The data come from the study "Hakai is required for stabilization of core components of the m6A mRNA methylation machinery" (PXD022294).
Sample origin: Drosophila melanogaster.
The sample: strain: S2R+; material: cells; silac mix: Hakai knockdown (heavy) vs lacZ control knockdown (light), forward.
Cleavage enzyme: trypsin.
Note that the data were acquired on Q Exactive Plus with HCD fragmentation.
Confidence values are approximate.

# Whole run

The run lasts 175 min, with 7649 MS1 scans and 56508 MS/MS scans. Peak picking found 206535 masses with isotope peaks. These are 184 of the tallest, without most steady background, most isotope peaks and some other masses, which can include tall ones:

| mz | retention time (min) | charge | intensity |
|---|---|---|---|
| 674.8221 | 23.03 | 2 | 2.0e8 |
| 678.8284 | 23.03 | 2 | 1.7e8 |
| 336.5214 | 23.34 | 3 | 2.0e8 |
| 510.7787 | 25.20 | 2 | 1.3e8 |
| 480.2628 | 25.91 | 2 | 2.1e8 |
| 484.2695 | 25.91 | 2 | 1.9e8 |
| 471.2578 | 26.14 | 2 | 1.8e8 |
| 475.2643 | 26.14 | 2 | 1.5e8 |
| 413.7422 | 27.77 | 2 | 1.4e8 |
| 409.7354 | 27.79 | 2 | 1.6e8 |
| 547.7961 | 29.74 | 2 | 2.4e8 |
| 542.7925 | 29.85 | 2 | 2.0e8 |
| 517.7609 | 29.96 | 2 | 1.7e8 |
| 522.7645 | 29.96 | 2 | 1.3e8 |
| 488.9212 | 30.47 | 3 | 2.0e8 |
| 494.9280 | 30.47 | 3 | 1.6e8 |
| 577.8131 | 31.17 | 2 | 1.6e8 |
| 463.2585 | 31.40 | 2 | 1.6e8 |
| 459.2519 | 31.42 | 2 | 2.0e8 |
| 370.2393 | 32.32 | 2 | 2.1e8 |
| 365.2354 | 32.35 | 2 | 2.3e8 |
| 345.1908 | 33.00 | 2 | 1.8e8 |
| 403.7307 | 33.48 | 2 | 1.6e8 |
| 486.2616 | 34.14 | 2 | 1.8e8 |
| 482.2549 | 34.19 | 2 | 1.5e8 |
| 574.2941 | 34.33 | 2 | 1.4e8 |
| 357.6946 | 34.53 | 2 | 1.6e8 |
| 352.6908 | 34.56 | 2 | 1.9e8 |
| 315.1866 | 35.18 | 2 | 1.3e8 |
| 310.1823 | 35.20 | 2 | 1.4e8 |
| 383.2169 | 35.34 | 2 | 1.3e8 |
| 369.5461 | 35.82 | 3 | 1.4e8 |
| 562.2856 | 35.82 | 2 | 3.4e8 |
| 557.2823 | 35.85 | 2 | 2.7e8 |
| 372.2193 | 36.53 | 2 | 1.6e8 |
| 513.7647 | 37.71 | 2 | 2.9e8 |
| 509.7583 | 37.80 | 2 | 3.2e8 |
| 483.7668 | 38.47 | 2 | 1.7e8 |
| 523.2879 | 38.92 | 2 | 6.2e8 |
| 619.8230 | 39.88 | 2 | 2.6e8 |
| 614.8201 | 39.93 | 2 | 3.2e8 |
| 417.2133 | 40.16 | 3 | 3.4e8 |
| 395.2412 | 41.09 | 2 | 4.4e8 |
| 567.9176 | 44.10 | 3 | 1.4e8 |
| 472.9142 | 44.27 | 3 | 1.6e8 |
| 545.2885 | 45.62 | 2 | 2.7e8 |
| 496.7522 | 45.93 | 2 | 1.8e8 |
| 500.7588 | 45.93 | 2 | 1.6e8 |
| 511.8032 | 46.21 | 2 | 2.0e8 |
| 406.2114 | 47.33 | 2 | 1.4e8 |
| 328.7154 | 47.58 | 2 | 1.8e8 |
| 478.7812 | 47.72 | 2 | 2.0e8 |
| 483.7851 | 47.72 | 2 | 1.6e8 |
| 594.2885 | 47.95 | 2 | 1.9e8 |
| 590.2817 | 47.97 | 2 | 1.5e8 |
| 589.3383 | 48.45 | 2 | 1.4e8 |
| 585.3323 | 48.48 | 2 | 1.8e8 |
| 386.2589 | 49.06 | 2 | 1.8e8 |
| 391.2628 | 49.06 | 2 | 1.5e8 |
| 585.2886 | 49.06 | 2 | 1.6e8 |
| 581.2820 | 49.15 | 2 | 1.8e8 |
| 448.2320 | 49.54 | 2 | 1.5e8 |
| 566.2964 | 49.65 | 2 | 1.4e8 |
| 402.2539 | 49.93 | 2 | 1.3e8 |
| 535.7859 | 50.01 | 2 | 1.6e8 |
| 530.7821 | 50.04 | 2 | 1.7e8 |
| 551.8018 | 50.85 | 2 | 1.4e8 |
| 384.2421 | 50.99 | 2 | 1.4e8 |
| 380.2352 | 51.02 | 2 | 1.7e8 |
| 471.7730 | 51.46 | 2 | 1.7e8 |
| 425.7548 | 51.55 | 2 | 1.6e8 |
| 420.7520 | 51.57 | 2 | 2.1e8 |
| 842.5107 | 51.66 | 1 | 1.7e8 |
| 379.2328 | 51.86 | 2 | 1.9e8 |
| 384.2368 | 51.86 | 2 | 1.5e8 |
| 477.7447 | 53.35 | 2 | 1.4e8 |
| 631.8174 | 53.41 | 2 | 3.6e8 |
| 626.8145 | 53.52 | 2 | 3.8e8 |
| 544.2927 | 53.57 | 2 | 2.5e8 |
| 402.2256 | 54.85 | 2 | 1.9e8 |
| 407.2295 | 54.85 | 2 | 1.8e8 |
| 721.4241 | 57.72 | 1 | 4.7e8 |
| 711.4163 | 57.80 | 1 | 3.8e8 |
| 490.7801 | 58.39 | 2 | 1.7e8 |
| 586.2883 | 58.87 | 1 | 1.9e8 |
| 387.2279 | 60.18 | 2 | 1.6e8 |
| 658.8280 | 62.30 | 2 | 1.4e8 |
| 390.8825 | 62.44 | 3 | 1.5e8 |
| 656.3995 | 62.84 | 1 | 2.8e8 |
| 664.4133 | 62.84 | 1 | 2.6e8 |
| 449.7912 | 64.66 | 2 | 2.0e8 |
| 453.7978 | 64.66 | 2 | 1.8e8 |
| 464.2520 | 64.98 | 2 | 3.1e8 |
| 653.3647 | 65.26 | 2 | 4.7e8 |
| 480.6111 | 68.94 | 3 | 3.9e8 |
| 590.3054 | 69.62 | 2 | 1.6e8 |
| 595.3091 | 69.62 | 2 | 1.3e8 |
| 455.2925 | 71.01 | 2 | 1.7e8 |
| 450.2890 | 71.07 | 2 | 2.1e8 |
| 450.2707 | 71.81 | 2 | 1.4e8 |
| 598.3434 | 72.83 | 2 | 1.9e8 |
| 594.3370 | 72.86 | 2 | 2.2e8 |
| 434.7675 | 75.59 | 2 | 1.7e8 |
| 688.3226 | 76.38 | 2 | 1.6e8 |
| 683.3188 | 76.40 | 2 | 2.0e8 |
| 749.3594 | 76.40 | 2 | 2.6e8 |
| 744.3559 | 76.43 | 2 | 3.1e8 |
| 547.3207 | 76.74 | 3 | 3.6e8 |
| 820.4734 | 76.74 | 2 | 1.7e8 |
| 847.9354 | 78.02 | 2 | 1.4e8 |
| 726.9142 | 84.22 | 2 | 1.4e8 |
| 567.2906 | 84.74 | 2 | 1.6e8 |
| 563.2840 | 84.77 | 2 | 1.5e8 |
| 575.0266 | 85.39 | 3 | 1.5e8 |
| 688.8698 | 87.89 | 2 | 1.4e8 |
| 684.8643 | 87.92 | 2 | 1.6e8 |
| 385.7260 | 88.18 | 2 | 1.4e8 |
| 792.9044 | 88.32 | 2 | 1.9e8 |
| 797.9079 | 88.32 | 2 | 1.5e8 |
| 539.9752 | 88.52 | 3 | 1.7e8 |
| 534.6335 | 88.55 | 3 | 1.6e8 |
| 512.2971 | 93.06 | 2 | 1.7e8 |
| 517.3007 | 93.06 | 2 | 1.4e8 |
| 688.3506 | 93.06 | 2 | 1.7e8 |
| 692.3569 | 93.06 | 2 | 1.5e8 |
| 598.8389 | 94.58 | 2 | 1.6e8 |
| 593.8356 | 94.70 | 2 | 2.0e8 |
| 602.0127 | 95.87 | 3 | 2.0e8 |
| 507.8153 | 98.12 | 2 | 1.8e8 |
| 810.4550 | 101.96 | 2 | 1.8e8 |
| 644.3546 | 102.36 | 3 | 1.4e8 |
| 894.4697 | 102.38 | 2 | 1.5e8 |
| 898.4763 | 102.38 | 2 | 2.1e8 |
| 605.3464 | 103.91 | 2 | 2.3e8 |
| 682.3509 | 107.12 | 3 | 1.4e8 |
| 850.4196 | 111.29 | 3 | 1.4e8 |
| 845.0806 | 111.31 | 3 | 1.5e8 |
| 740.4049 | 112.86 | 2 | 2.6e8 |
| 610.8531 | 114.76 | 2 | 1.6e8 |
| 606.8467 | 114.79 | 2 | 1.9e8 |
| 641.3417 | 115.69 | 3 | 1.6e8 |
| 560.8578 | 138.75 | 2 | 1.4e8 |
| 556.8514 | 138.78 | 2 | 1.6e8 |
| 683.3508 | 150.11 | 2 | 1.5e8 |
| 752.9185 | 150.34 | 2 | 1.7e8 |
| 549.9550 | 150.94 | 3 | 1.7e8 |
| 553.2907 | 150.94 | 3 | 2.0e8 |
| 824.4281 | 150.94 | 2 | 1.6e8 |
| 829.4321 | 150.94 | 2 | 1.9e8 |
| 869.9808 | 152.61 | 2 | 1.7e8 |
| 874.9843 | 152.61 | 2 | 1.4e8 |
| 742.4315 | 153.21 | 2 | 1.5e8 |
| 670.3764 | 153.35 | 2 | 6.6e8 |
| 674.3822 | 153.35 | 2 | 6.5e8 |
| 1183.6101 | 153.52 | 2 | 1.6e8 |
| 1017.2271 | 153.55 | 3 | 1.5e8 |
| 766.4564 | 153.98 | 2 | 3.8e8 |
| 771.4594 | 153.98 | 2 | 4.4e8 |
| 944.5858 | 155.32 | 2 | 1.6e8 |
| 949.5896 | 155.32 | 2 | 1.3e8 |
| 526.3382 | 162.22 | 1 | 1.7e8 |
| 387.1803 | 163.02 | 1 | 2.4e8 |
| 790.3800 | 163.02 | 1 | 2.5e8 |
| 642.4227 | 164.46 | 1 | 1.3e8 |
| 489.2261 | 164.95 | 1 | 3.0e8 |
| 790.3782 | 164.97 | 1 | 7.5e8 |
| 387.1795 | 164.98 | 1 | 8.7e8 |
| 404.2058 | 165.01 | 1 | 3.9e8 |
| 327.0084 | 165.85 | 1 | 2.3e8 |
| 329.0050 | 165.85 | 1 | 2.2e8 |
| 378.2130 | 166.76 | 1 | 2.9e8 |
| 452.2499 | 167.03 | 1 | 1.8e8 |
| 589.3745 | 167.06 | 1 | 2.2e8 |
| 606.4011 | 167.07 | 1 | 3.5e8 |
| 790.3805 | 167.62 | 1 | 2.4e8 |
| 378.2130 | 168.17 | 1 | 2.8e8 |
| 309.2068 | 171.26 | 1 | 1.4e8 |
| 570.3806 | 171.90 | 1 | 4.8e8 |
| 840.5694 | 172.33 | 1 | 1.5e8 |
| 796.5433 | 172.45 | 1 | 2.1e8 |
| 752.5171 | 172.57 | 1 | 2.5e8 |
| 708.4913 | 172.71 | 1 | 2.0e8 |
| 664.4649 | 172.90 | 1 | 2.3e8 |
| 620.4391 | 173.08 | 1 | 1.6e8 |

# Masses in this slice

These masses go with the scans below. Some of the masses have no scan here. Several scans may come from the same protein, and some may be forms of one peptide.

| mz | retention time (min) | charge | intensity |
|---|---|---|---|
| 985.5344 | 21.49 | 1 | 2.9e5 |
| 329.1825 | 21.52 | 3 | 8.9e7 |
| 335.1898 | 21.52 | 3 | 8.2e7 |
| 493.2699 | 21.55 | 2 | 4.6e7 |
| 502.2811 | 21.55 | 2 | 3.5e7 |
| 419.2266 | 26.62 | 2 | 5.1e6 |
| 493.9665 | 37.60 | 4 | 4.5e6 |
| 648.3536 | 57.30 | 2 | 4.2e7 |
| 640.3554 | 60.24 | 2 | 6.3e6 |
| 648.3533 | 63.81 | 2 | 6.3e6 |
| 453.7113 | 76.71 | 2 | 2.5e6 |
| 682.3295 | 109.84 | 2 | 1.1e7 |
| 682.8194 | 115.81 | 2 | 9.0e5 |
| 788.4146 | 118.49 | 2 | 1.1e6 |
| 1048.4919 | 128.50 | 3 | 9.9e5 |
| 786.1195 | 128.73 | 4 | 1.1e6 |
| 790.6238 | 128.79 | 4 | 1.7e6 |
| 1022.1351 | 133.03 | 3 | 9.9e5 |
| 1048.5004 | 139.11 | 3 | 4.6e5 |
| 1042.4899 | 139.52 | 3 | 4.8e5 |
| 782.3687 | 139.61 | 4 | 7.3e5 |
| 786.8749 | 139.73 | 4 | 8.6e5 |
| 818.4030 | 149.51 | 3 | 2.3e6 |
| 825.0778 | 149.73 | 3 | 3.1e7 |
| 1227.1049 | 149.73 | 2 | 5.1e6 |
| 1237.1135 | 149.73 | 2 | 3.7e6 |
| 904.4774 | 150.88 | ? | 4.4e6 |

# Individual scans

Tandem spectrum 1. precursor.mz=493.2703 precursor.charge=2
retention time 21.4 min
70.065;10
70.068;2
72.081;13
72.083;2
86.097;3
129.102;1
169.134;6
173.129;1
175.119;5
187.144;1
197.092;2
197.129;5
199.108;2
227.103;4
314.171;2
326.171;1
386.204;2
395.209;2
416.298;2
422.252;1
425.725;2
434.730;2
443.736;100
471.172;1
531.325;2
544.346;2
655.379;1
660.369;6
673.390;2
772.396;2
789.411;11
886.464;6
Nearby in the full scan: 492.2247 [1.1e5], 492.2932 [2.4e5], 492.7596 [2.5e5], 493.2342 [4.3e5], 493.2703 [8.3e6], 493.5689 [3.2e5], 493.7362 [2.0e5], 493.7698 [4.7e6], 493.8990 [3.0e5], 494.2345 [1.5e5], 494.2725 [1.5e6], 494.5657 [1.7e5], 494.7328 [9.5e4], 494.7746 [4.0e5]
Best hit: VPEEDLKR
Match confidence: firm
Protein: T-complex protein 1 subunit eta (CCT7, Q9VHL2)
Matched peaks: imm P (70.07); imm V (72.08); imm L/I (86.10); a2 (169.13); y1 (175.12); b2 (197.13); int. PE-28 (199.11); int. PE (227.10); b3 (326.17); y6-18(2+) (386.20); y6(2+) (395.21); y3 (416.30); y7-18(2+) (434.73); y7(2+) (443.74); int. PEED (471.17); y4 (531.33); y5 (660.37); y6 (789.41); y7 (886.46)

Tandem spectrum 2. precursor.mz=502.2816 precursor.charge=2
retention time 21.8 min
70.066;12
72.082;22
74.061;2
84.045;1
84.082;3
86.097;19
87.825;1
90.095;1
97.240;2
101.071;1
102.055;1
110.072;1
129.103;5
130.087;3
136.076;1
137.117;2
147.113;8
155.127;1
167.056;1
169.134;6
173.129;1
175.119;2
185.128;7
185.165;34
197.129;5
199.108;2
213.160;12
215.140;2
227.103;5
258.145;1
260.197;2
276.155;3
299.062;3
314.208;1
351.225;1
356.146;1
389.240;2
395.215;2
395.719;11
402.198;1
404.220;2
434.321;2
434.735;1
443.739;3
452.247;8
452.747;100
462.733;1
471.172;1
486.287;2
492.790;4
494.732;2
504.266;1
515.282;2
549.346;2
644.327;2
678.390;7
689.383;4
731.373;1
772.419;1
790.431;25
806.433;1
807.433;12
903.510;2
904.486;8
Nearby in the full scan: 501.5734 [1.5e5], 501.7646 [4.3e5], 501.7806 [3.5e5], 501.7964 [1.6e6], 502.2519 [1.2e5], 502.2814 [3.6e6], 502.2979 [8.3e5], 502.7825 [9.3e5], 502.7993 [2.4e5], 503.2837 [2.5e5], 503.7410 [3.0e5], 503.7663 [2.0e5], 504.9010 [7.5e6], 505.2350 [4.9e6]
Compared with scan 1, the neutral mass is about 18.02 Da heavier. Shared peaks include that scan's b2. Shifted by that mass, divided by the ion's charge: that scan's y3 to 434.32, y4 to 549.35, y5 to 678.39, y6 to 807.43, y6(2+) to 404.22.
Best hit: VPEEDLK[Label:13C(6)15N(2)]R[Label:13C(6)15N(4)]
Match confidence: firm
Protein: T-complex protein 1 subunit eta (CCT7, Q9VHL2)
Matched peaks: imm P (70.07); imm V (72.08); imm E-18 (84.05); imm L/I (86.10); imm E (102.06); a2 (169.13); y1 (185.13); b2 (197.13); int. PE-28 (199.11); int. PE (227.10); int. PEE (356.15); y6-18(2+) (395.22); y6(2+) (404.22); y3 (434.32); y7-18(2+) (443.74); y7(2+) (452.75); int. PEED (471.17); y4 (549.35); y5 (678.39); y6 (807.43); y7 (904.49)

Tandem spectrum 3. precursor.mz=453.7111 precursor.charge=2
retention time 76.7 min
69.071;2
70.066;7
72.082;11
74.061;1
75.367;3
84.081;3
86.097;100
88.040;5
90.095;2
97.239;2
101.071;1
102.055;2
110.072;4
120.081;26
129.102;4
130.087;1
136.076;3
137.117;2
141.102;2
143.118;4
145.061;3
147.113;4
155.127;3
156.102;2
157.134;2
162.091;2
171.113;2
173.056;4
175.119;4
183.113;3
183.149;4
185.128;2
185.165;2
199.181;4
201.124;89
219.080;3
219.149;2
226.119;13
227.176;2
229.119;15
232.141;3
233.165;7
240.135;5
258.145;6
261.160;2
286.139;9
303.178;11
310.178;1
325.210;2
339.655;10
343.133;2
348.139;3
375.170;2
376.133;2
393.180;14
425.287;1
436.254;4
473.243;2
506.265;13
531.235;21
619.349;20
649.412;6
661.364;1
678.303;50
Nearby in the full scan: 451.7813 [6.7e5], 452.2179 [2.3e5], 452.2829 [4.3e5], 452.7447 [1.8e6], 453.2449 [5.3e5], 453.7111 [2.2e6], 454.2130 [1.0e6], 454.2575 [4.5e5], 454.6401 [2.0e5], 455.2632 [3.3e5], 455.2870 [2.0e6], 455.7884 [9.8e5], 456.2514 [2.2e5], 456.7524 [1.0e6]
Best hit: DIFC[Nethylmaleimide]AGR
Match confidence: good
Protein: T-complex protein 1 subunit eta (CCT7, Q9VHL2)
Matched peaks: imm L/I (86.10); a1 (88.04); imm F (120.08); y1 (175.12); a2 (201.12); b2 (229.12); y2 (232.14); int. IF-28 (233.17); int. IF (261.16); y3 (303.18); y5(2+) (339.66); int. FC[Nethylmaleimide]-28 (348.14); int. FC[Nethylmaleimide] (376.13); y4 (531.24); y5 (678.30)

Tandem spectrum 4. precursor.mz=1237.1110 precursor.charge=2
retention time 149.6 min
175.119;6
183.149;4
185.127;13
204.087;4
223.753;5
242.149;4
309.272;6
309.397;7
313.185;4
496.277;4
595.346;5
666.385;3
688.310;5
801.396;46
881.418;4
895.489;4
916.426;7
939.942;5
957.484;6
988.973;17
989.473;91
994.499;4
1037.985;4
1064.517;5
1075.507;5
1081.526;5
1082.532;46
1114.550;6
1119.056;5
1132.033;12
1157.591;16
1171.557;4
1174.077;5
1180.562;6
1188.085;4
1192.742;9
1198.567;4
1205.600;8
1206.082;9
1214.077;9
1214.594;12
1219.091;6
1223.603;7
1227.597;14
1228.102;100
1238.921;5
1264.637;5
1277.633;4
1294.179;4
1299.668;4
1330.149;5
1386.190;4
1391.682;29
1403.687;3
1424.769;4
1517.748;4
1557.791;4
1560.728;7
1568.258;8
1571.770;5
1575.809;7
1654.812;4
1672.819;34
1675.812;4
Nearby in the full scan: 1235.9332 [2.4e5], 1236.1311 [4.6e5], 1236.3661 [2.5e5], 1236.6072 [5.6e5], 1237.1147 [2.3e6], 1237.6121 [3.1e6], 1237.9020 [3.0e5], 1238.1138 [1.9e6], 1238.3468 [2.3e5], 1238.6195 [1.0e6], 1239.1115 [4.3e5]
Best hit: LPIGDVATQYFADR[Label:13C(6)15N(4)]DIFC[Nethylmaleimide]AGR[Label:13C(6)15N(4)]
Match confidence: firm
Protein: T-complex protein 1 subunit eta (CCT7, Q9VHL2)
Matched peaks: a2 (183.15); y1 (185.13); y2 (242.15); y3 (313.19); b5 (496.28); b6 (595.35); b7 (666.39); y5 (688.31); y6 (801.40); b9 (895.49); y7 (916.43); y15(2+) (939.94); y16(2+) (989.47); y17-18(2+) (1037.99); y8-18 (1064.52); y18(2+) (1075.51); y8 (1082.53); y19(2+) (1132.03); y20-18(2+) (1171.56); y20(2+) (1180.56); prec-18(2+) (1228.10); b13 (1391.68); b14 (1557.79); y12-18 (1560.73); b15-18 (1654.81); b15 (1672.82)

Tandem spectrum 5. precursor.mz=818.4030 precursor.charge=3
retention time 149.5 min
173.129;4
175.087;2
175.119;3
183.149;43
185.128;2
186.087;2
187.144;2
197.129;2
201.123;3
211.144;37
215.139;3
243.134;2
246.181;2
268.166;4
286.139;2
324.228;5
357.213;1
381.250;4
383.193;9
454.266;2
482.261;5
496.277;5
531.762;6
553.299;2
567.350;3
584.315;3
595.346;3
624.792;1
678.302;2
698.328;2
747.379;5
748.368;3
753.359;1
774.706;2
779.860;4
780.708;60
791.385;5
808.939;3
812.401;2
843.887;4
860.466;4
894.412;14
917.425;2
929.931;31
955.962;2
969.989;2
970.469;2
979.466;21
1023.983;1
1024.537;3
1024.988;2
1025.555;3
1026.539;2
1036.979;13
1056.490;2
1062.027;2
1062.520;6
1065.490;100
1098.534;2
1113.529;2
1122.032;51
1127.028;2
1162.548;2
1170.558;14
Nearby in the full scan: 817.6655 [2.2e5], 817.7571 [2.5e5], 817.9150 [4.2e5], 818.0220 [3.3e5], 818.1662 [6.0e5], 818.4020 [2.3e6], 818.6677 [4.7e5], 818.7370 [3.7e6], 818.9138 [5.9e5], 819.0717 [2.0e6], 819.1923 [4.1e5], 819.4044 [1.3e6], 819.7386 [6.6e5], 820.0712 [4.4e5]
Against scan 4, this peptide measures about 20.02 Da lighter. The peaks in common include that scan's b5 and b6. Moved by the same mass, divided by the ion's charge: that scan's y8 to 1062.52, y15(2+) to 929.93, y16(2+) to 979.47, y18(2+) to 1065.49, y19(2+) to 1122.03.
Best hit: LPIGDVATQYFADRDIFC[Nethylmaleimide]AGR
Match confidence: firm
Protein: T-complex protein 1 subunit eta (CCT7, Q9VHL2)
Matched peaks: y1 (175.12); a2 (183.15); b2 (211.14); int. PIG (268.17); int. IGD (286.14); b3 (324.23); b4 (381.25); int. PIGD (383.19); int. PIGDV (482.26); b5 (496.28); y8(2+) (531.76); int. PIGDVA (553.30); a6 (567.35); b6 (595.35); y10(2+) (624.79); y5 (678.30); y11(2+) (698.33); y12(2+) (779.86); y20(3+) (780.71); y6 (791.39); prec-18(3+) (812.40); y13(2+) (843.89); y14(2+) (894.41); y15(2+) (929.93); y16-18(2+) (970.47); y16(2+) (979.47); y17(2+) (1036.98); y18-18(2+) (1056.49); y8 (1062.52); y18(2+) (1065.49); y19-17(2+) (1113.53); y19(2+) (1122.03); y20(2+) (1170.56)

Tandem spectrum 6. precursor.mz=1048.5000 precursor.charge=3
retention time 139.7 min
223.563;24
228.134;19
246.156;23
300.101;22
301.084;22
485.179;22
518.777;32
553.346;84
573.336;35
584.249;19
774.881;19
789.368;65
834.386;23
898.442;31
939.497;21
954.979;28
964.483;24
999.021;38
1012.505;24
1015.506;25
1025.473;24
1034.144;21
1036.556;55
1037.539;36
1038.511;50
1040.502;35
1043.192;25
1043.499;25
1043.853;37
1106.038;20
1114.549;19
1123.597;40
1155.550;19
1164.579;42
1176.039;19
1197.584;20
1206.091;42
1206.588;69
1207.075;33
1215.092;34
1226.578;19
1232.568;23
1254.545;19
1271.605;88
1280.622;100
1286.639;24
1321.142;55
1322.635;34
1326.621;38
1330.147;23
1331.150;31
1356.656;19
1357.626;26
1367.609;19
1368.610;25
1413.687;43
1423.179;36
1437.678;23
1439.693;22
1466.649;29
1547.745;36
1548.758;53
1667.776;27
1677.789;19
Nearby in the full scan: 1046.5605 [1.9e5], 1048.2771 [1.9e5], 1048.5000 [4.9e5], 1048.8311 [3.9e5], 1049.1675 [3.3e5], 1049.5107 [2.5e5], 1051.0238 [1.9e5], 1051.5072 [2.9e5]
Best hit: AC[Nethylmaleimide]GGAVMTTANDIK[Label:13C(6)15N(2)]PNVLGLC[Nethylmaleimide]EHFEER[Label:13C(6)15N(4)]
Match confidence: good
Protein: T-complex protein 1 subunit eta (CCT7, Q9VHL2)
Matched peaks: int. GAV (228.13); b2 (300.10); b5 (485.18); b6 (584.25); y14-18(2+) (898.44); y15-18(2+) (954.98); y16-18(2+) (1012.51); y19-18(2+) (1155.55); y19(2+) (1164.58); y20-18(2+) (1206.09); y20-17(2+) (1206.59); y20(2+) (1215.09); y9 (1254.55); y21-18(2+) (1271.61); y21(2+) (1280.62); y22-18(2+) (1321.14); y22(2+) (1330.15); y23-18(2+) (1356.66); y10 (1367.61); y10 M+1 (1368.61); y25-18(2+) (1413.69); b16 (1677.79)

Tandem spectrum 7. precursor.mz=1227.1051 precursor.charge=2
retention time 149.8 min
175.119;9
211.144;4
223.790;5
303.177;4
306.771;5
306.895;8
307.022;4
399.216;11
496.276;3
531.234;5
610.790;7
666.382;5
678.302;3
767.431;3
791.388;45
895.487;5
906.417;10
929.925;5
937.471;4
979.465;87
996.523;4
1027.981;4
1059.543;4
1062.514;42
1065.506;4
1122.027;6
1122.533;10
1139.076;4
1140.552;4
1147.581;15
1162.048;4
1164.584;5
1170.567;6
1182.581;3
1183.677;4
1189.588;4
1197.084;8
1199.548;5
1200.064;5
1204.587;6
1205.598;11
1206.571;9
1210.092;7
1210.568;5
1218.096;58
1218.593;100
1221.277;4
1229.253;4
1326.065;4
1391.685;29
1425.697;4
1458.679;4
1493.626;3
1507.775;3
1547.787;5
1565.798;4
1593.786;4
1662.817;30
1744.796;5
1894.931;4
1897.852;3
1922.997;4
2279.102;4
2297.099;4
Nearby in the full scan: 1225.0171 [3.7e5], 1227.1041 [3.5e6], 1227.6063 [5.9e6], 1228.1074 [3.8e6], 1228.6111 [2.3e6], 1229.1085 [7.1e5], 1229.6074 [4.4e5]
Same neutral mass as scan 5, in a different charge state and at about the same time. Shared peaks include scan 5's y1, y5, y6, y8, y15(2+), y16(2+), y19(2+) and y20(2+).
Best hit: LPIGDVATQYFADRDIFC[Nethylmaleimide]AGR
Match confidence: firm
Protein: T-complex protein 1 subunit eta (CCT7, Q9VHL2)
Matched peaks: y1 (175.12); b2 (211.14); y3 (303.18); b5 (496.28); y4 (531.23); b7 (666.38); y5 (678.30); b8 (767.43); y6 (791.39); b9 (895.49); y7 (906.42); y15(2+) (929.93); y16(2+) (979.47); y17-18(2+) (1027.98); y8 (1062.51); y19(2+) (1122.03); y19(2+) M+1 (1122.53); y20-17(2+) (1162.05); y20(2+) (1170.57); prec-18(2+) (1218.10); prec-17(2+) (1218.59); b13 (1391.69); b14 (1547.79); b15 (1662.82); b20 (2279.10)

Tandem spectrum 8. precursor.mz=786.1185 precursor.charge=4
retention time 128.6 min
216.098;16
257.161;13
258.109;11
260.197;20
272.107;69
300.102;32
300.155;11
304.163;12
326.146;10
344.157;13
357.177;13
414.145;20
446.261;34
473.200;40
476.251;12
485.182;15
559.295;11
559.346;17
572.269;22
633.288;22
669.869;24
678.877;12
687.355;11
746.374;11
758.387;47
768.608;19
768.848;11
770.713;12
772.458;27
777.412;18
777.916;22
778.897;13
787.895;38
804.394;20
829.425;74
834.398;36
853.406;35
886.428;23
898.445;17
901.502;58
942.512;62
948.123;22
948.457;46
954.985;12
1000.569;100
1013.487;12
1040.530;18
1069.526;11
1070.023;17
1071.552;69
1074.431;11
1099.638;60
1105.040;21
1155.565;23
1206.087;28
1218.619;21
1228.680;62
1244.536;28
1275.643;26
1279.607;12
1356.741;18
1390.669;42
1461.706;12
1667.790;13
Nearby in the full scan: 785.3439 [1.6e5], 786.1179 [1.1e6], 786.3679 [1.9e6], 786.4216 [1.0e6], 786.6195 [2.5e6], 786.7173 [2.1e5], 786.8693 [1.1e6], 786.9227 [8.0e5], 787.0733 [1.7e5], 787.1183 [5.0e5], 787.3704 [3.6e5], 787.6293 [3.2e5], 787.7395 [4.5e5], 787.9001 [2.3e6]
Relative to scan 6, this peptide measures about 2.03 Da lighter. Recurring here: that scan's b2 and b5. Moved by the same mass, divided by the ion's charge: that scan's y21(2+) to 1279.61.
Best hit: AC[Nethylmaleimide]GGAVM[Oxidation]TTANDIKPNVLGLC[Nethylmaleimide]EHFEER
Match confidence: firm
Protein: T-complex protein 1 subunit eta (CCT7, Q9VHL2)
Matched peaks: a2 (272.11); b2 (300.10); y2 (304.16); b4 (414.15); b5 (485.18); y19(3+) (770.71); y20(3+) (804.39); y13(2+) (834.40); y21(3+) (853.41); y22(3+) (886.43); y14(2+) (898.45); y25(3+) (948.12); y25(3+) M+1 (948.46); y15(2+) (954.99); y17(2+) (1069.53); y17(2+) M+1 (1070.02); y7 (1074.43); y18(2+) (1105.04); y19(2+) (1155.57); y20(2+) (1206.09); y9 (1244.54); y21(2+) (1279.61); y13 (1667.79)

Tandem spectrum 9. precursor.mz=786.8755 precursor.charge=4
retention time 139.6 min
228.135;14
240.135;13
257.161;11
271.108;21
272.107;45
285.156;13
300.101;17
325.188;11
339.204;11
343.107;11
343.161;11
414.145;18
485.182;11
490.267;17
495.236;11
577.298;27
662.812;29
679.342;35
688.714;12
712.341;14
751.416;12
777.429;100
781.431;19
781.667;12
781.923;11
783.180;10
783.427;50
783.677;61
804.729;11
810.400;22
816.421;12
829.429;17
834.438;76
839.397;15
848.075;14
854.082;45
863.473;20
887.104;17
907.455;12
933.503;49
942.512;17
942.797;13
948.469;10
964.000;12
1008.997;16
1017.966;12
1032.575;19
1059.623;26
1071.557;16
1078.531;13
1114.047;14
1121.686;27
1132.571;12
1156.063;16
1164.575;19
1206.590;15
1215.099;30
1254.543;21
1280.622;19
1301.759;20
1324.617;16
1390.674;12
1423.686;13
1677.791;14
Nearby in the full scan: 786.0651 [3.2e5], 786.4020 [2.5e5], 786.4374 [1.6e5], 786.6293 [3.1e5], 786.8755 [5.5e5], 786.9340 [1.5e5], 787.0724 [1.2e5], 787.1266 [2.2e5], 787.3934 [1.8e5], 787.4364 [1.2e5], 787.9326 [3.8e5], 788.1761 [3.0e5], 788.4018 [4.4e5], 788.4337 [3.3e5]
Best hit: not identified

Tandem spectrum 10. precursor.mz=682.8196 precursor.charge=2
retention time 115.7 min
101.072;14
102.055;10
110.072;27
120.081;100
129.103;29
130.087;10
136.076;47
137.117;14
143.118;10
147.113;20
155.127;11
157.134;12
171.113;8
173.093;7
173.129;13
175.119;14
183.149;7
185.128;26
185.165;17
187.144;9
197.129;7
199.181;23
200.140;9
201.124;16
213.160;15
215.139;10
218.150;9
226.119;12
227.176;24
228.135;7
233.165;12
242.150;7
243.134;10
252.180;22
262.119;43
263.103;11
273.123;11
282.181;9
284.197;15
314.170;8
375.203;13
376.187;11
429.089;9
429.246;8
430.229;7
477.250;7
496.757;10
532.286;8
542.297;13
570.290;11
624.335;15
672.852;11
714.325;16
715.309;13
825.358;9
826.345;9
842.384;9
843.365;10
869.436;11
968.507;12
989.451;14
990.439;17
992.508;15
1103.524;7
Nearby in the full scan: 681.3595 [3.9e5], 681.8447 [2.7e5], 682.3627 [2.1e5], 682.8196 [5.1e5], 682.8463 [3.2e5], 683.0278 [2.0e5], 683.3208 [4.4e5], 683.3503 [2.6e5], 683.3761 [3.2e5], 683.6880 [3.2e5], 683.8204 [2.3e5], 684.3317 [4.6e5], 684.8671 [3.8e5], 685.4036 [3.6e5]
Best hit: FNLFQGC[Nethylmaleimide]PN[Deamidated]AK
Match confidence: fair
Not ruled out: FNLFQ[Deamidated]GC[Nethylmaleimide]PNAK [speculative]
Too few site-determining ions to place the modification firmly.
Protein: T-complex protein 1 subunit eta (CCT7, Q9VHL2)
Matched peaks for the leading candidate: imm Q (101.07); imm F (120.08); y1-18 (129.10); y1-17 (130.09); y1 (147.11); y2-18 (200.14); y2-17 (201.12); y2 (218.15); b2 (262.12); b3 (375.20); y4 (430.23); y6 (715.31); y7-17 (826.35); y7 (843.37); y8 (990.44); y9 (1103.52)

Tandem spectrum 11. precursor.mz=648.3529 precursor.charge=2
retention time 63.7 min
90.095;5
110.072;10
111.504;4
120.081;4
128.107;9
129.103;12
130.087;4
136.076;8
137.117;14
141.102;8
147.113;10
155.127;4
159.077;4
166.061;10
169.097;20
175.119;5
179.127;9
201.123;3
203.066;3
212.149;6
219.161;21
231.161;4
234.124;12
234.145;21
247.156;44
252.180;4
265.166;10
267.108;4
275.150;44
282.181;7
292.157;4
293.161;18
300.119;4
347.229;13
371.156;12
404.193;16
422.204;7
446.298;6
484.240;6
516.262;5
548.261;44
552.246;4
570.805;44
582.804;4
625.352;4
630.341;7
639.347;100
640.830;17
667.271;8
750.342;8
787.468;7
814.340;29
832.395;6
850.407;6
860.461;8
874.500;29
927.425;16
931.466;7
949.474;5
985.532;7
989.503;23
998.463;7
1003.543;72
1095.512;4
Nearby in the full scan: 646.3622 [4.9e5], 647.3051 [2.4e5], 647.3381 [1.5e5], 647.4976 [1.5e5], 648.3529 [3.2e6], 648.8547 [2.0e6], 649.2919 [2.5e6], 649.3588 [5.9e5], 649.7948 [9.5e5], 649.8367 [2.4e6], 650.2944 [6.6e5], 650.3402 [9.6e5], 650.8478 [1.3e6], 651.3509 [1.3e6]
Best hit: [Acetyl]-IHESGANVVLSK
Match confidence: fair
Protein: T-complex protein 1 subunit eta (CCT7, Q9VHL2), if the peptide is right
Matched peaks: imm H (110.07); a1 (128.11); y1-18 (129.10); y1-17 (130.09); y1 (147.11); int. LS (201.12); y2 (234.15); a2 (265.17); int. HE (267.11); b2-18 (275.15); b2 (293.16); y3 (347.23); b3-18 (404.19); b3 (422.20); y4 (446.30); y11(2+) (570.81); prec-18(2+) (639.35); y8 (787.47); b8-18 (832.40); b8 (850.41); y9 (874.50); b9-18 (931.47); b9 (949.47); y10-18 (985.53); y10 (1003.54)

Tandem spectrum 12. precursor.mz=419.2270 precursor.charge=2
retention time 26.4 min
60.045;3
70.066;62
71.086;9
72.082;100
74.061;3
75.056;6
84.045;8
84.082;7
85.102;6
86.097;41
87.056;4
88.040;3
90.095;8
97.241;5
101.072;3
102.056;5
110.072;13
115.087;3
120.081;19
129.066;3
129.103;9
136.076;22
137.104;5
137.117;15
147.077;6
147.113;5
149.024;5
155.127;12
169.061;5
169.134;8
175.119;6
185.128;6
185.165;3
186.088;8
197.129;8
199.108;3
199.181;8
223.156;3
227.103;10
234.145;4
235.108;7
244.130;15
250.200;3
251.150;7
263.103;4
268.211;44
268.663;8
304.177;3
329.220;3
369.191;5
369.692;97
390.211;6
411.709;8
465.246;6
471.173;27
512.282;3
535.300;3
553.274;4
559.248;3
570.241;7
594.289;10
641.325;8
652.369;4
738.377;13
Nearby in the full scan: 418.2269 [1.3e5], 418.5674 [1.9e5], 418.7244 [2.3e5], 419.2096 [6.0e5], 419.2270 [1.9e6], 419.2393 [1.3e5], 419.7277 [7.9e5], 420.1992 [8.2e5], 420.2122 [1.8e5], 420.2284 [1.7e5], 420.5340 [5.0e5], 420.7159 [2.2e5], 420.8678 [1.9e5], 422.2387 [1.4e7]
Relative to scan 1, this peptide measures about 148.09 Da lighter. Recurring here: scan 1's b2. Shifted by that mass, divided by the ion's charge: that scan's y3 to 268.21 (y2 here), y5 to 512.28 (y4 here), y6 to 641.33 (y5 here), y7 to 738.38 (y6 here), y7(2+) to 369.69 (y6(2+) here).
Best hit: VPEEDLK[Label:13C(6)15N(2)]
Match confidence: good
Protein: T-complex protein 1 subunit eta (CCT7, Q9VHL2)
Matched peaks: imm P (70.07); imm V (72.08); imm E-18 (84.05); imm L/I (86.10); imm D (88.04); imm E (102.06); y1-18 (137.12); y1 (155.13); a2 (169.13); b2 (197.13); int. PE-28 (199.11); int. PE (227.10); y2-18 (250.20); y2 (268.21); y6(2+) (369.69); int. PEED (471.17); y4 (512.28); b5 (570.24); y5 (641.33); y6 (738.38)

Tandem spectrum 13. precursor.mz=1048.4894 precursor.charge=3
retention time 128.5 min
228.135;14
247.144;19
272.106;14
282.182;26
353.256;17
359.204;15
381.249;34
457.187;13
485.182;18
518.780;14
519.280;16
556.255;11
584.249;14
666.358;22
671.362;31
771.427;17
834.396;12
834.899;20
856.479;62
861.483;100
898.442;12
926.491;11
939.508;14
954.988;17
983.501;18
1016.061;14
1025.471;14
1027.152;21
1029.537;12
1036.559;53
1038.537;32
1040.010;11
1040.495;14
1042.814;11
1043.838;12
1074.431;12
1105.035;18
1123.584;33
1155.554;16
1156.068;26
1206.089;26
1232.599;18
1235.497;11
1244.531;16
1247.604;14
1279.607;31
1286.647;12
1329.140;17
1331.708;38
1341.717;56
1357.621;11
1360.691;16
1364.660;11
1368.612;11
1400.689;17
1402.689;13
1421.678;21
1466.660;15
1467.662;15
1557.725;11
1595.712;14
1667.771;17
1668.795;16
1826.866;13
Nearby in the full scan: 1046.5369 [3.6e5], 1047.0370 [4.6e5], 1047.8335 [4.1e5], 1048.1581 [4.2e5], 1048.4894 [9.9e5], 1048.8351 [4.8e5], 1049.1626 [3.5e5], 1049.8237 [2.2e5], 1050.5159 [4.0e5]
Best hit: AC[Nethylmaleimide]GGAVM[Oxidation]TTANDIKPNVLGLC[Nethylmaleimide]EHFEER at M+2
Match confidence: firm
Protein: T-complex protein 1 subunit eta (CCT7, Q9VHL2)
Matched peaks: int. GAV (228.14); a2 (272.11); a5 (457.19); b5 (485.18); a6 (556.26); b6 (584.25); y13(2+) (834.40); y13(2+) M+1 (834.90); y14(2+) (898.44); y15(2+) (954.99); y7 (1074.43); y18(2+) (1105.04); y19(2+) (1155.55); y20(2+) (1206.09); y9 (1244.53); y21-64(2+) (1247.60); y21(2+) (1279.61); y22(2+) (1329.14); y10 (1357.62); y23(2+) (1364.66); y25(2+) (1421.68); y13 (1667.77)

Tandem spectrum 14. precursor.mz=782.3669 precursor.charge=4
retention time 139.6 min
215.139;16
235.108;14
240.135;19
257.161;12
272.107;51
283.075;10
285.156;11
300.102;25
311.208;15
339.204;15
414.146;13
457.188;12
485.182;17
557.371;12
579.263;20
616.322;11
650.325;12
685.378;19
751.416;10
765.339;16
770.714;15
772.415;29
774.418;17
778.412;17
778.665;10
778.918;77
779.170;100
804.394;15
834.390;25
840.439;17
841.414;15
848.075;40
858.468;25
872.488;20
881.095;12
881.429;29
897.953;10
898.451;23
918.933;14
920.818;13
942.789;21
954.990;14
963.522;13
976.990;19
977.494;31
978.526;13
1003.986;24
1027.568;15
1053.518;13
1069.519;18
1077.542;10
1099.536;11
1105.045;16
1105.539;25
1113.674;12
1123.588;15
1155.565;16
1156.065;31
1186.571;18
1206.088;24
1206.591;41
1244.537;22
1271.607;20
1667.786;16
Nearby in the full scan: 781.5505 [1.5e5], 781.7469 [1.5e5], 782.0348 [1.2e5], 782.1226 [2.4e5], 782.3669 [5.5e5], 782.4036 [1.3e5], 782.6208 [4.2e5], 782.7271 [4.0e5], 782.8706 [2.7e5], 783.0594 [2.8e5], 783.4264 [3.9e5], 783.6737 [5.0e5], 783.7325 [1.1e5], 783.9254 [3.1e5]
Best hit: AC[Nethylmaleimide]GGAVMTTANDIKPNVLGLC[Nethylmaleimide]EHFEER at M+1
Match confidence: good
Protein: T-complex protein 1 subunit eta (CCT7, Q9VHL2)
Matched peaks: a2 (272.11); int. GGAV (285.16); b2 (300.10); b4 (414.15); a5 (457.19); b5 (485.18); y19(3+) (770.71); y20(3+) (804.39); y13(2+) (834.39); y21(3+) (848.08); y22(3+) (881.10); y22(3+) M+1 (881.43); y14(2+) (898.45); y25(3+) (942.79); y15(2+) (954.99); y16-17(2+) (1003.99); y17(2+) (1069.52); y18(2+) (1105.05); y18(2+) M+1 (1105.54); y19(2+) (1155.57); y19(2+) M+1 (1156.07); y20(2+) (1206.09); y20(2+) M+1 (1206.59); y9 (1244.54); y21(2+) (1271.61); y13 (1667.79)

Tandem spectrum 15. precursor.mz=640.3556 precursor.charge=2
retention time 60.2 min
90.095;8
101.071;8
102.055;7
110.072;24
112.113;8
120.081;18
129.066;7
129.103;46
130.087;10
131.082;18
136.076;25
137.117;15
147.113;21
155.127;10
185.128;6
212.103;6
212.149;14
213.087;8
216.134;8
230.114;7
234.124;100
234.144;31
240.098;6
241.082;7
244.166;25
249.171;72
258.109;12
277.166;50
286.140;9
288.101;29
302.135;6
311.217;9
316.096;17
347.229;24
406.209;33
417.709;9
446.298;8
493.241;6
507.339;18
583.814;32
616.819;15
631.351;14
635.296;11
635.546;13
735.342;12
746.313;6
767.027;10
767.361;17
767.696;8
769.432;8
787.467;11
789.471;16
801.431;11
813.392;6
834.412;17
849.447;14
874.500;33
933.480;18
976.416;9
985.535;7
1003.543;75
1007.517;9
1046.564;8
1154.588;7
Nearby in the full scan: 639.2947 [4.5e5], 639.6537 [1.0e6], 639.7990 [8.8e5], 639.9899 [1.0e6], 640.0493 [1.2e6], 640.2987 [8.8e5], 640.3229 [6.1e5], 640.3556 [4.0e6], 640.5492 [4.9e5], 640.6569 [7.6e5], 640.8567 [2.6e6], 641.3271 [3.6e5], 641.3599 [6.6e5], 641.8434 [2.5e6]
Best hit: [Delta:H(2)C(2)]-IHESGANVVLSK
Match confidence: tentative
Protein: T-complex protein 1 subunit eta (CCT7, Q9VHL2), if the peptide is right
Matched peaks: int. GA-28 (101.07); imm E (102.06); imm H (110.07); a1 (112.11); int. GA (129.07); y1-18 (129.10); y1-17 (130.09); y1 (147.11); y2-18 (216.13); y2 (234.14); a2 (249.17); b2 (277.17); y3 (347.23); b3 (406.21); b8(2+) (417.71); y4 (446.30); b4 (493.24); prec-18(2+) (631.35); b7 (735.34); y8 (787.47); b8 (834.41); y9 (874.50); b9 (933.48); y10-18 (985.54); y10 (1003.54); b10 (1046.56)

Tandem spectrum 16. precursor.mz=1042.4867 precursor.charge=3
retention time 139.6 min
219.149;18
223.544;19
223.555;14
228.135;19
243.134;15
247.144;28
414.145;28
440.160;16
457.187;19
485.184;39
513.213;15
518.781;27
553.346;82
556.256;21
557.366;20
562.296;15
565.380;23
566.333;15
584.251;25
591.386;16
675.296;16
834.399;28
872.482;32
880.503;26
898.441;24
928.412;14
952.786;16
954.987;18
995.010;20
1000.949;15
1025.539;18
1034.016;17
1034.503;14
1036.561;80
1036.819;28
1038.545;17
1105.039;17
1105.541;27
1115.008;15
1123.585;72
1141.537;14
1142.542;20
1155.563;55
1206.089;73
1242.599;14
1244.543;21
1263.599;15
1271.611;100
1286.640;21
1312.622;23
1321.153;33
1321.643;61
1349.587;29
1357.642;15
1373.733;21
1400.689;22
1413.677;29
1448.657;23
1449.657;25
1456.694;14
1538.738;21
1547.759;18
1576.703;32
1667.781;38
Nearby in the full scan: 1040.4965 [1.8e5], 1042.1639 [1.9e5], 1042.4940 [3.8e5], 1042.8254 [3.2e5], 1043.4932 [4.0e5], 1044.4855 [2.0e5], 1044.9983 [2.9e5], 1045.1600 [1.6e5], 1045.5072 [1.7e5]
Relative to scan 8, this peptide measures about 16.01 Da lighter. The peaks in common include scan 8's y9, y13, y13(2+), y14(2+), y15(2+), y18(2+), y19(2+) and y20(2+). Shifted by that mass, divided by the ion's charge: scan 8's y21(2+) to 1271.61.
Best hit: AC[Nethylmaleimide]GGAVMTTANDIKPNVLGLC[Nethylmaleimide]EHFEER
Match confidence: firm
Protein: T-complex protein 1 subunit eta (CCT7, Q9VHL2)
Matched peaks: int. GAV (228.14); b4 (414.15); a5 (457.19); b5 (485.18); a6 (556.26); b6 (584.25); y13(2+) (834.40); y14(2+) (898.44); y15(2+) (954.99); prec-17(3+) (1036.82); y18(2+) (1105.04); y18(2+) M+1 (1105.54); y19(2+) (1155.56); y20(2+) (1206.09); y9 (1244.54); y21(2+) (1271.61); y22-17(2+) (1312.62); y22(2+) (1321.15); y25(2+) (1413.68); y11 (1456.69); y13 (1667.78)

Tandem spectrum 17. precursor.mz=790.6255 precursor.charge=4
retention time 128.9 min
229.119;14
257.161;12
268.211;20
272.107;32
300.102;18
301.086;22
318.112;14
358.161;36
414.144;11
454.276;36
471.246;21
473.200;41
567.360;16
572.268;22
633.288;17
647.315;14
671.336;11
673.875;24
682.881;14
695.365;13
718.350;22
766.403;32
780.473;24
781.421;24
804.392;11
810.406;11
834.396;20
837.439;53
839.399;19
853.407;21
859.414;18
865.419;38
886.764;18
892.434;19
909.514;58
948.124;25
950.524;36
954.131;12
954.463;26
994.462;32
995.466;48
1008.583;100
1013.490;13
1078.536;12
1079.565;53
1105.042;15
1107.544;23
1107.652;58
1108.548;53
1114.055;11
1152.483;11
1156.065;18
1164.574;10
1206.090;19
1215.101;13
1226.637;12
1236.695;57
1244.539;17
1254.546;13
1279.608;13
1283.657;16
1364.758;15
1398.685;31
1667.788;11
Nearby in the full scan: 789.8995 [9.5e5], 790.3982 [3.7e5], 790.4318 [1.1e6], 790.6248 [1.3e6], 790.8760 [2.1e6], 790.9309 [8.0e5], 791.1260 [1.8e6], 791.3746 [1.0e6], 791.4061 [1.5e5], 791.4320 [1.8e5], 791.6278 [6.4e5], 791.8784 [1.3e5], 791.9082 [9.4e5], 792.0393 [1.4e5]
Against scan 6, this peptide measures about 15.99 Da heavier. The peaks in common include scan 6's b2, y9, y19(2+) and y20(2+).
Best hit: AC[Nethylmaleimide]GGAVM[Oxidation]TTANDIK[Label:13C(6)15N(2)]PNVLGLC[Nethylmaleimide]EHFEER[Label:13C(6)15N(4)]
Match confidence: good
Protein: T-complex protein 1 subunit eta (CCT7, Q9VHL2)
Matched peaks: a2 (272.11); b2 (300.10); b4 (414.14); y4-18 (572.27); y20(3+) (810.41); y13(2+) (839.40); y21(3+) (859.41); y22(3+) (892.43); y25(3+) (954.13); y25(3+) M+1 (954.46); y17(2+) (1078.54); y18-18(2+) (1105.04); y18(2+) (1114.06); y19-17(2+) (1156.07); y19(2+) (1164.57); y20-18(2+) (1206.09); y20(2+) (1215.10); y9 (1254.55); y21-18(2+) (1279.61)

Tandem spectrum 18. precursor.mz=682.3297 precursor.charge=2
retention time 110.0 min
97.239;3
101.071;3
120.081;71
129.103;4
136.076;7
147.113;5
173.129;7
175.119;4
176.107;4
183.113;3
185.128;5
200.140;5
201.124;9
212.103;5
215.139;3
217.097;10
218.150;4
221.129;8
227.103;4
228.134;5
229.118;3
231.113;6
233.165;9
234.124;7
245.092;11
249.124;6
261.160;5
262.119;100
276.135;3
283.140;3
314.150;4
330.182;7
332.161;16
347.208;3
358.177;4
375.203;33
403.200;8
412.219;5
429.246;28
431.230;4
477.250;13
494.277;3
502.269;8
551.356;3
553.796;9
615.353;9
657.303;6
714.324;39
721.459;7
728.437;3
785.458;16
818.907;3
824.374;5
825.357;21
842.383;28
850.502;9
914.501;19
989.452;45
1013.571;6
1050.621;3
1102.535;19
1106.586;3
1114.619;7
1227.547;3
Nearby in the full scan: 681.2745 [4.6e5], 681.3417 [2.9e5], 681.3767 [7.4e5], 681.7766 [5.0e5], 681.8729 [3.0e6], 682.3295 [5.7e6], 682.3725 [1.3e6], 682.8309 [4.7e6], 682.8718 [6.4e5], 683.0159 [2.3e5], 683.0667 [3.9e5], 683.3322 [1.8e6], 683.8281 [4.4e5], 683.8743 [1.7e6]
Best hit: FNLFQGC[Nethylmaleimide]PNAK
Match confidence: firm
Protein: T-complex protein 1 subunit eta (CCT7, Q9VHL2)
Matched peaks: imm Q (101.07); imm F (120.08); y1-18 (129.10); y1 (147.11); y2-18 (200.14); y2-17 (201.12); int. PN (212.10); y2 (218.15); int. NL (228.13); int. LF-28 (233.17); a2 (234.12); b2-17 (245.09); int. LF (261.16); b2 (262.12); int. FQ (276.14); int. PNA (283.14); a3 (347.21); b3-17 (358.18); b3 (375.20); y4-17 (412.22); y4 (429.25); y5 (657.30); y6 (714.32); y7-17 (825.36); y7 (842.38); y8 (989.45); y9 (1102.54)

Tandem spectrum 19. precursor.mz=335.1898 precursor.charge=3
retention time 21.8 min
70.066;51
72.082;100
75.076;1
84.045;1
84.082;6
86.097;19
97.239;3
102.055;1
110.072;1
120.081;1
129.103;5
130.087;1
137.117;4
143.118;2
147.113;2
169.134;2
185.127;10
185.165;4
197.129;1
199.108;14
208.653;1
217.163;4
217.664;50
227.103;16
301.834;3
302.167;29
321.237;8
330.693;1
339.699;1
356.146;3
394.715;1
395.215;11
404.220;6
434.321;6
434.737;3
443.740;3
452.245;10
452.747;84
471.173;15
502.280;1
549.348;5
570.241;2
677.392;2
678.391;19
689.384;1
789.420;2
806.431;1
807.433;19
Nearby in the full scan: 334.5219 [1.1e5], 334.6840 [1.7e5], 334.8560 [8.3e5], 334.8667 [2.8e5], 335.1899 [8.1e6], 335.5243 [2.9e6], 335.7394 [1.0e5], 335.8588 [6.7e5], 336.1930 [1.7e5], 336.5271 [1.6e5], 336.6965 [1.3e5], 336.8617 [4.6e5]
The same neutral mass as scan 2, at another charge and at about the same time. Shared peaks include scan 2's b2, y1, y3, y4, y5, y6, y6(2+) and y7(2+).
Best hit: VPEEDLK[Label:13C(6)15N(2)]R[Label:13C(6)15N(4)]
Match confidence: firm
Protein: T-complex protein 1 subunit eta (CCT7, Q9VHL2)
Matched peaks: imm P (70.07); imm V (72.08); imm E-18 (84.05); imm L/I (86.10); imm E (102.06); a2 (169.13); y1 (185.13); b2 (197.13); int. PE-28 (199.11); y3(2+) (217.66); int. PE (227.10); y7(3+) (302.17); y2 (321.24); y5-18(2+) (330.69); y5(2+) (339.70); int. PEE (356.15); y6-18(2+) (395.22); y6(2+) (404.22); y3 (434.32); y7-18(2+) (443.74); y7(2+) (452.75); int. PEED (471.17); prec(2+) (502.28); y4 (549.35); b5 (570.24); y5 (678.39); y6-18 (789.42); y6 (807.43)

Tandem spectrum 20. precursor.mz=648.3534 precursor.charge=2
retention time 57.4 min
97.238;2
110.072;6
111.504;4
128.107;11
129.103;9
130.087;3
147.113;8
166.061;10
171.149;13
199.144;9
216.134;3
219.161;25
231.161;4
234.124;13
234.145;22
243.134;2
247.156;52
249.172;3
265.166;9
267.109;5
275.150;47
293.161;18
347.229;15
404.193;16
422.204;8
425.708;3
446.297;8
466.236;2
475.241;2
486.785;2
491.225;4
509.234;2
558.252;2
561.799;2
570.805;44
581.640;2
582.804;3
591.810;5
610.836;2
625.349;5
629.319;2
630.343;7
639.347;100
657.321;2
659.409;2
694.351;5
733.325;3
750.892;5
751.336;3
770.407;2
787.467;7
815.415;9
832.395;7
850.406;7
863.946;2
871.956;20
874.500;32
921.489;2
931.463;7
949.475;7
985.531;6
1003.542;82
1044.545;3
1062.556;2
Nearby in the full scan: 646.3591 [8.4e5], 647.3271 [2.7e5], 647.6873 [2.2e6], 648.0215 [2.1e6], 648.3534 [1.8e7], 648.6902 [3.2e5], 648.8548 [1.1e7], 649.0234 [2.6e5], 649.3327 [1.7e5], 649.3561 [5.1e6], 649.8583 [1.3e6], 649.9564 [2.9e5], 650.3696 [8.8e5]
Best hit: [Acetyl]-IHESGANVVLSK
Match confidence: fair
Protein: T-complex protein 1 subunit eta (CCT7, Q9VHL2), if the peptide is right
Matched peaks: imm H (110.07); a1 (128.11); y1-18 (129.10); y1-17 (130.09); y1 (147.11); int. VV-28 (171.15); int. VV (199.14); y2-18 (216.13); y2 (234.15); a2 (265.17); int. HE (267.11); b2-18 (275.15); b2 (293.16); y3 (347.23); b3-18 (404.19); b3 (422.20); b8(2+) (425.71); y4 (446.30); b9-18(2+) (466.24); b9(2+) (475.24); b4-18 (491.23); b4 (509.23); y11-18(2+) (561.80); y11(2+) (570.81); prec-18(2+) (639.35); y6 (659.41); b7-18 (733.33); b7 (751.34); y8 (787.47); b8-18 (832.40); b8 (850.41); y9 (874.50); b9-18 (931.46); b9 (949.48); y10-18 (985.53); y10 (1003.54); b10-18 (1044.55); b10 (1062.56)

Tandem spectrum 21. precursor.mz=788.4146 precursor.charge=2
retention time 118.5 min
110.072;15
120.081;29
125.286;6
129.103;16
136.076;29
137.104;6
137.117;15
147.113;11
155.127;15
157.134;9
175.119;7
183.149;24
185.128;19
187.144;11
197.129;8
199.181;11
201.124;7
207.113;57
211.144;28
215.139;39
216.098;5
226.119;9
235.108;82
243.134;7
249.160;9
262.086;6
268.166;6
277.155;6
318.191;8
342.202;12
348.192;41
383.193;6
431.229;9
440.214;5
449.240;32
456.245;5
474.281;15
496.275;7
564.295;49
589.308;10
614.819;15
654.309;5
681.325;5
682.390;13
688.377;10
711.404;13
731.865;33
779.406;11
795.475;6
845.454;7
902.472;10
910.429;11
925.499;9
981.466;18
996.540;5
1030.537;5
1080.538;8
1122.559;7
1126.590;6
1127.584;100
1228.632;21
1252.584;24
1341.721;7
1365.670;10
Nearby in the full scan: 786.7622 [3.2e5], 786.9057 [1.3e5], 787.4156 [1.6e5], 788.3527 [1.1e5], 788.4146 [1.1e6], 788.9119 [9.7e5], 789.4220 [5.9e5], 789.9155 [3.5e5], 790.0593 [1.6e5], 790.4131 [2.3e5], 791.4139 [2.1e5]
Against scan 4, the neutral mass is about 897.39 Da lighter. Recurring here: that scan's b5 and y1. Moved by the same mass, divided by the ion's charge: that scan's y20(2+) to 731.87 (y13(2+) here).
Best hit: LPIGDVATQYFADR[Label:13C(6)15N(4)]
Match confidence: good
Protein: T-complex protein 1 subunit eta (CCT7, Q9VHL2)
Matched peaks: imm F (120.08); imm Y (136.08); a2 (183.15); y1 (185.13); b2 (211.14); int. PIG (268.17); int. PIGD (383.19); b5 (496.28); y5 (681.33); y13(2+) (731.87); prec-18(2+) (779.41); y7 (910.43); y8 (981.47); y9 (1080.54); y11 (1252.58); y12 (1365.67)

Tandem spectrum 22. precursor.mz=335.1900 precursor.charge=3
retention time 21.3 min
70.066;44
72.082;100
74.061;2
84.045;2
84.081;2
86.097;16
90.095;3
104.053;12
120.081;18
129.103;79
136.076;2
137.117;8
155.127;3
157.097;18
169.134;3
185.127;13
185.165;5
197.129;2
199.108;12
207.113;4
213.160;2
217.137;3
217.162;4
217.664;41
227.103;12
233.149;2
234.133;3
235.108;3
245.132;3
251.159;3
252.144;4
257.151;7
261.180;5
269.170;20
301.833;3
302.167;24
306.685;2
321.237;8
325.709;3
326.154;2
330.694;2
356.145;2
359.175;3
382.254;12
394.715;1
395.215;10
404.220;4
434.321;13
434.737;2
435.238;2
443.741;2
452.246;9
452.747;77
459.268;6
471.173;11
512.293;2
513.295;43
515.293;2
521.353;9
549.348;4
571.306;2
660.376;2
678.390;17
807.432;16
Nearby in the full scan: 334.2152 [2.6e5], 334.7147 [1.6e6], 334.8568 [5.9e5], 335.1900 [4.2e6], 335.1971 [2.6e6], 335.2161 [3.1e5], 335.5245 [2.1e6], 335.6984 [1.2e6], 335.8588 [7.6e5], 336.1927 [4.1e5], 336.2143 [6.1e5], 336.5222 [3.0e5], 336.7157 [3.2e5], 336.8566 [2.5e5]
The same neutral mass as scan 2, in a different charge state and at about the same time. Shared peaks include that scan's b2, y1, y3, y4, y5, y6, y6(2+) and y7(2+).
Best hit: VPEEDLK[Label:13C(6)15N(2)]R[Label:13C(6)15N(4)]
Match confidence: firm
Protein: T-complex protein 1 subunit eta (CCT7, Q9VHL2)
Matched peaks: imm P (70.07); imm V (72.08); imm E-18 (84.05); imm L/I (86.10); a2 (169.13); y1 (185.13); b2 (197.13); int. PE-28 (199.11); y3(2+) (217.66); int. PE (227.10); y7(3+) (302.17); y2 (321.24); y5-18(2+) (330.69); int. PEE (356.15); y6-18(2+) (395.22); y6(2+) (404.22); y3 (434.32); y7-18(2+) (443.74); y7(2+) (452.75); int. PEED (471.17); y4 (549.35); y5-18 (660.38); y5 (678.39); y6 (807.43)

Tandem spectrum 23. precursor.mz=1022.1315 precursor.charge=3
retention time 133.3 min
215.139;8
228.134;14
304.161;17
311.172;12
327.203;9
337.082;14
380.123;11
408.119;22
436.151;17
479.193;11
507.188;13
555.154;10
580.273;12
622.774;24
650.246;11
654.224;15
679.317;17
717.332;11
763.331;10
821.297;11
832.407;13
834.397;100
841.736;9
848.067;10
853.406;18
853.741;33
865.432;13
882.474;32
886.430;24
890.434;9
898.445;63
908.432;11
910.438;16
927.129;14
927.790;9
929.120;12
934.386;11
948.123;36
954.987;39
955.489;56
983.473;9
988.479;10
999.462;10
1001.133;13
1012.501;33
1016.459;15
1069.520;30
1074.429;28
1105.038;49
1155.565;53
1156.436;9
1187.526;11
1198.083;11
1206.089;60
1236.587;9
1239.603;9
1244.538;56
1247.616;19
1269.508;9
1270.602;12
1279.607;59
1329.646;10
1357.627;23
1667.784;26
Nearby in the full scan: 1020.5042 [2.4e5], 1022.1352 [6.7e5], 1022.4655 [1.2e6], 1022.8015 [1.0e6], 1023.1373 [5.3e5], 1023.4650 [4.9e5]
Against scan 8, this peptide measures about 77.07 Da lighter. The peaks in common include that scan's y14(2+), y15(2+), y17(2+), y18(2+), y19(2+), y20(2+), y21(2+) and y25(3+). Shifted by that mass: that scan's b4 to 337.08, b5 to 408.12.
Best hit: AC[Trioxidation]GGAVM[Oxidation]TTANDIKPNVLGLC[Nethylmaleimide]EHFEER
Match confidence: good
Protein: T-complex protein 1 subunit eta (CCT7, Q9VHL2)
Matched peaks: int. GAV (228.13); y2 (304.16); int. PNV (311.17); int. NVL (327.20); b4 (337.08); a5 (380.12); b5 (408.12); a6 (479.19); b6 (507.19); y4 (580.27); y9(2+) (622.77); b7 (654.22); y10(2+) (679.32); y5 (717.33); y13(2+) (834.40); y14(2+) (898.45); y24(3+) (929.12); y25(3+) (948.12); y15(2+) (954.99); y15(2+) M+1 (955.49); y16(2+) (1012.50); prec-17(3+) (1016.46); y17(2+) (1069.52); y7 (1074.43); y18(2+) (1105.04); y19(2+) (1155.57); b12 (1156.44); y8 (1187.53); y20(2+) (1206.09); y9 (1244.54); b13 (1269.51); y21-18(2+) (1270.60); y21(2+) (1279.61); y10 (1357.63); y13 (1667.78)

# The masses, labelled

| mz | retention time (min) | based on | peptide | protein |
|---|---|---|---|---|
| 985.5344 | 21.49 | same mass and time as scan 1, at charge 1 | VPEEDLKR | CCT7 |
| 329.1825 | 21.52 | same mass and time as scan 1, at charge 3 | VPEEDLKR | CCT7 |
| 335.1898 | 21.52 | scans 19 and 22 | VPEEDLK[Label:13C(6)15N(2)]R[Label:13C(6)15N(4)] | CCT7 |
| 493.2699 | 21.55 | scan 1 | VPEEDLKR | CCT7 |
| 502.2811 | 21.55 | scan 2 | VPEEDLK[Label:13C(6)15N(2)]R[Label:13C(6)15N(4)] | CCT7 |
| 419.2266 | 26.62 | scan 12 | VPEEDLK[Label:13C(6)15N(2)] | CCT7 |
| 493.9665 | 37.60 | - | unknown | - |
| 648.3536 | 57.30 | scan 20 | [Acetyl]-IHESGANVVLSK (uncertain) | CCT7, if the peptide is right |
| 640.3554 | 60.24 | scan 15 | [Delta:H(2)C(2)]-IHESGANVVLSK (only a guess) | CCT7, if the peptide is right |
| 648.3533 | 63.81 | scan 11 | [Acetyl]-IHESGANVVLSK (uncertain) | CCT7, if the peptide is right |
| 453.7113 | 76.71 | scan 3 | DIFC[Nethylmaleimide]AGR | CCT7 |
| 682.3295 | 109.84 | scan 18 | FNLFQGC[Nethylmaleimide]PNAK | CCT7 |
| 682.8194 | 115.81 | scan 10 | FNLFQGC[Nethylmaleimide]PN[Deamidated]AK (site uncertain) | CCT7 |
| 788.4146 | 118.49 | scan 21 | LPIGDVATQYFADR[Label:13C(6)15N(4)] | CCT7 |
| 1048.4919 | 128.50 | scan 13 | AC[Nethylmaleimide]GGAVM[Oxidation]TTANDIKPNVLGLC[Nethylmaleimide]EHFEER at M+2 | CCT7 |
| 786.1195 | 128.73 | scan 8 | AC[Nethylmaleimide]GGAVM[Oxidation]TTANDIKPNVLGLC[Nethylmaleimide]EHFEER | CCT7 |
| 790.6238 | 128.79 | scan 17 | AC[Nethylmaleimide]GGAVM[Oxidation]TTANDIK[Label:13C(6)15N(2)]PNVLGLC[Nethylmaleimide]EHFEER[Label:13C(6)15N(4)] | CCT7 |
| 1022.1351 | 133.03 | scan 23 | AC[Trioxidation]GGAVM[Oxidation]TTANDIKPNVLGLC[Nethylmaleimide]EHFEER | CCT7 |
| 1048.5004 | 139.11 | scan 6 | AC[Nethylmaleimide]GGAVMTTANDIK[Label:13C(6)15N(2)]PNVLGLC[Nethylmaleimide]EHFEER[Label:13C(6)15N(4)] | CCT7 |
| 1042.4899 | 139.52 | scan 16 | AC[Nethylmaleimide]GGAVMTTANDIKPNVLGLC[Nethylmaleimide]EHFEER | CCT7 |
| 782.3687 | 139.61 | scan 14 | AC[Nethylmaleimide]GGAVMTTANDIKPNVLGLC[Nethylmaleimide]EHFEER at M+1 | CCT7 |
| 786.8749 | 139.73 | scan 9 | unknown | - |
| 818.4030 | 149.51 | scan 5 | LPIGDVATQYFADRDIFC[Nethylmaleimide]AGR | CCT7 |
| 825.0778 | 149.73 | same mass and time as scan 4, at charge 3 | LPIGDVATQYFADR[Label:13C(6)15N(4)]DIFC[Nethylmaleimide]AGR[Label:13C(6)15N(4)] | CCT7 |
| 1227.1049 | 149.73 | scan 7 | LPIGDVATQYFADRDIFC[Nethylmaleimide]AGR | CCT7 |
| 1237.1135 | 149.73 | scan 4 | LPIGDVATQYFADR[Label:13C(6)15N(4)]DIFC[Nethylmaleimide]AGR[Label:13C(6)15N(4)] | CCT7 |
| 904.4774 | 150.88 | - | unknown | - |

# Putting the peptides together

- Scans 1, 2, 3, 4, 5, 6, 7, 8, 10, 12, 13, 14, 16, 17, 18, 19, 21, 22 and 23: 7 peptides of T-complex protein 1 subunit eta (CCT7, Q9VHL2). These scans cover residues 292-320, 324-350 and 357-367 of its 544 residues. Scans 11, 15 and 20 may belong here too.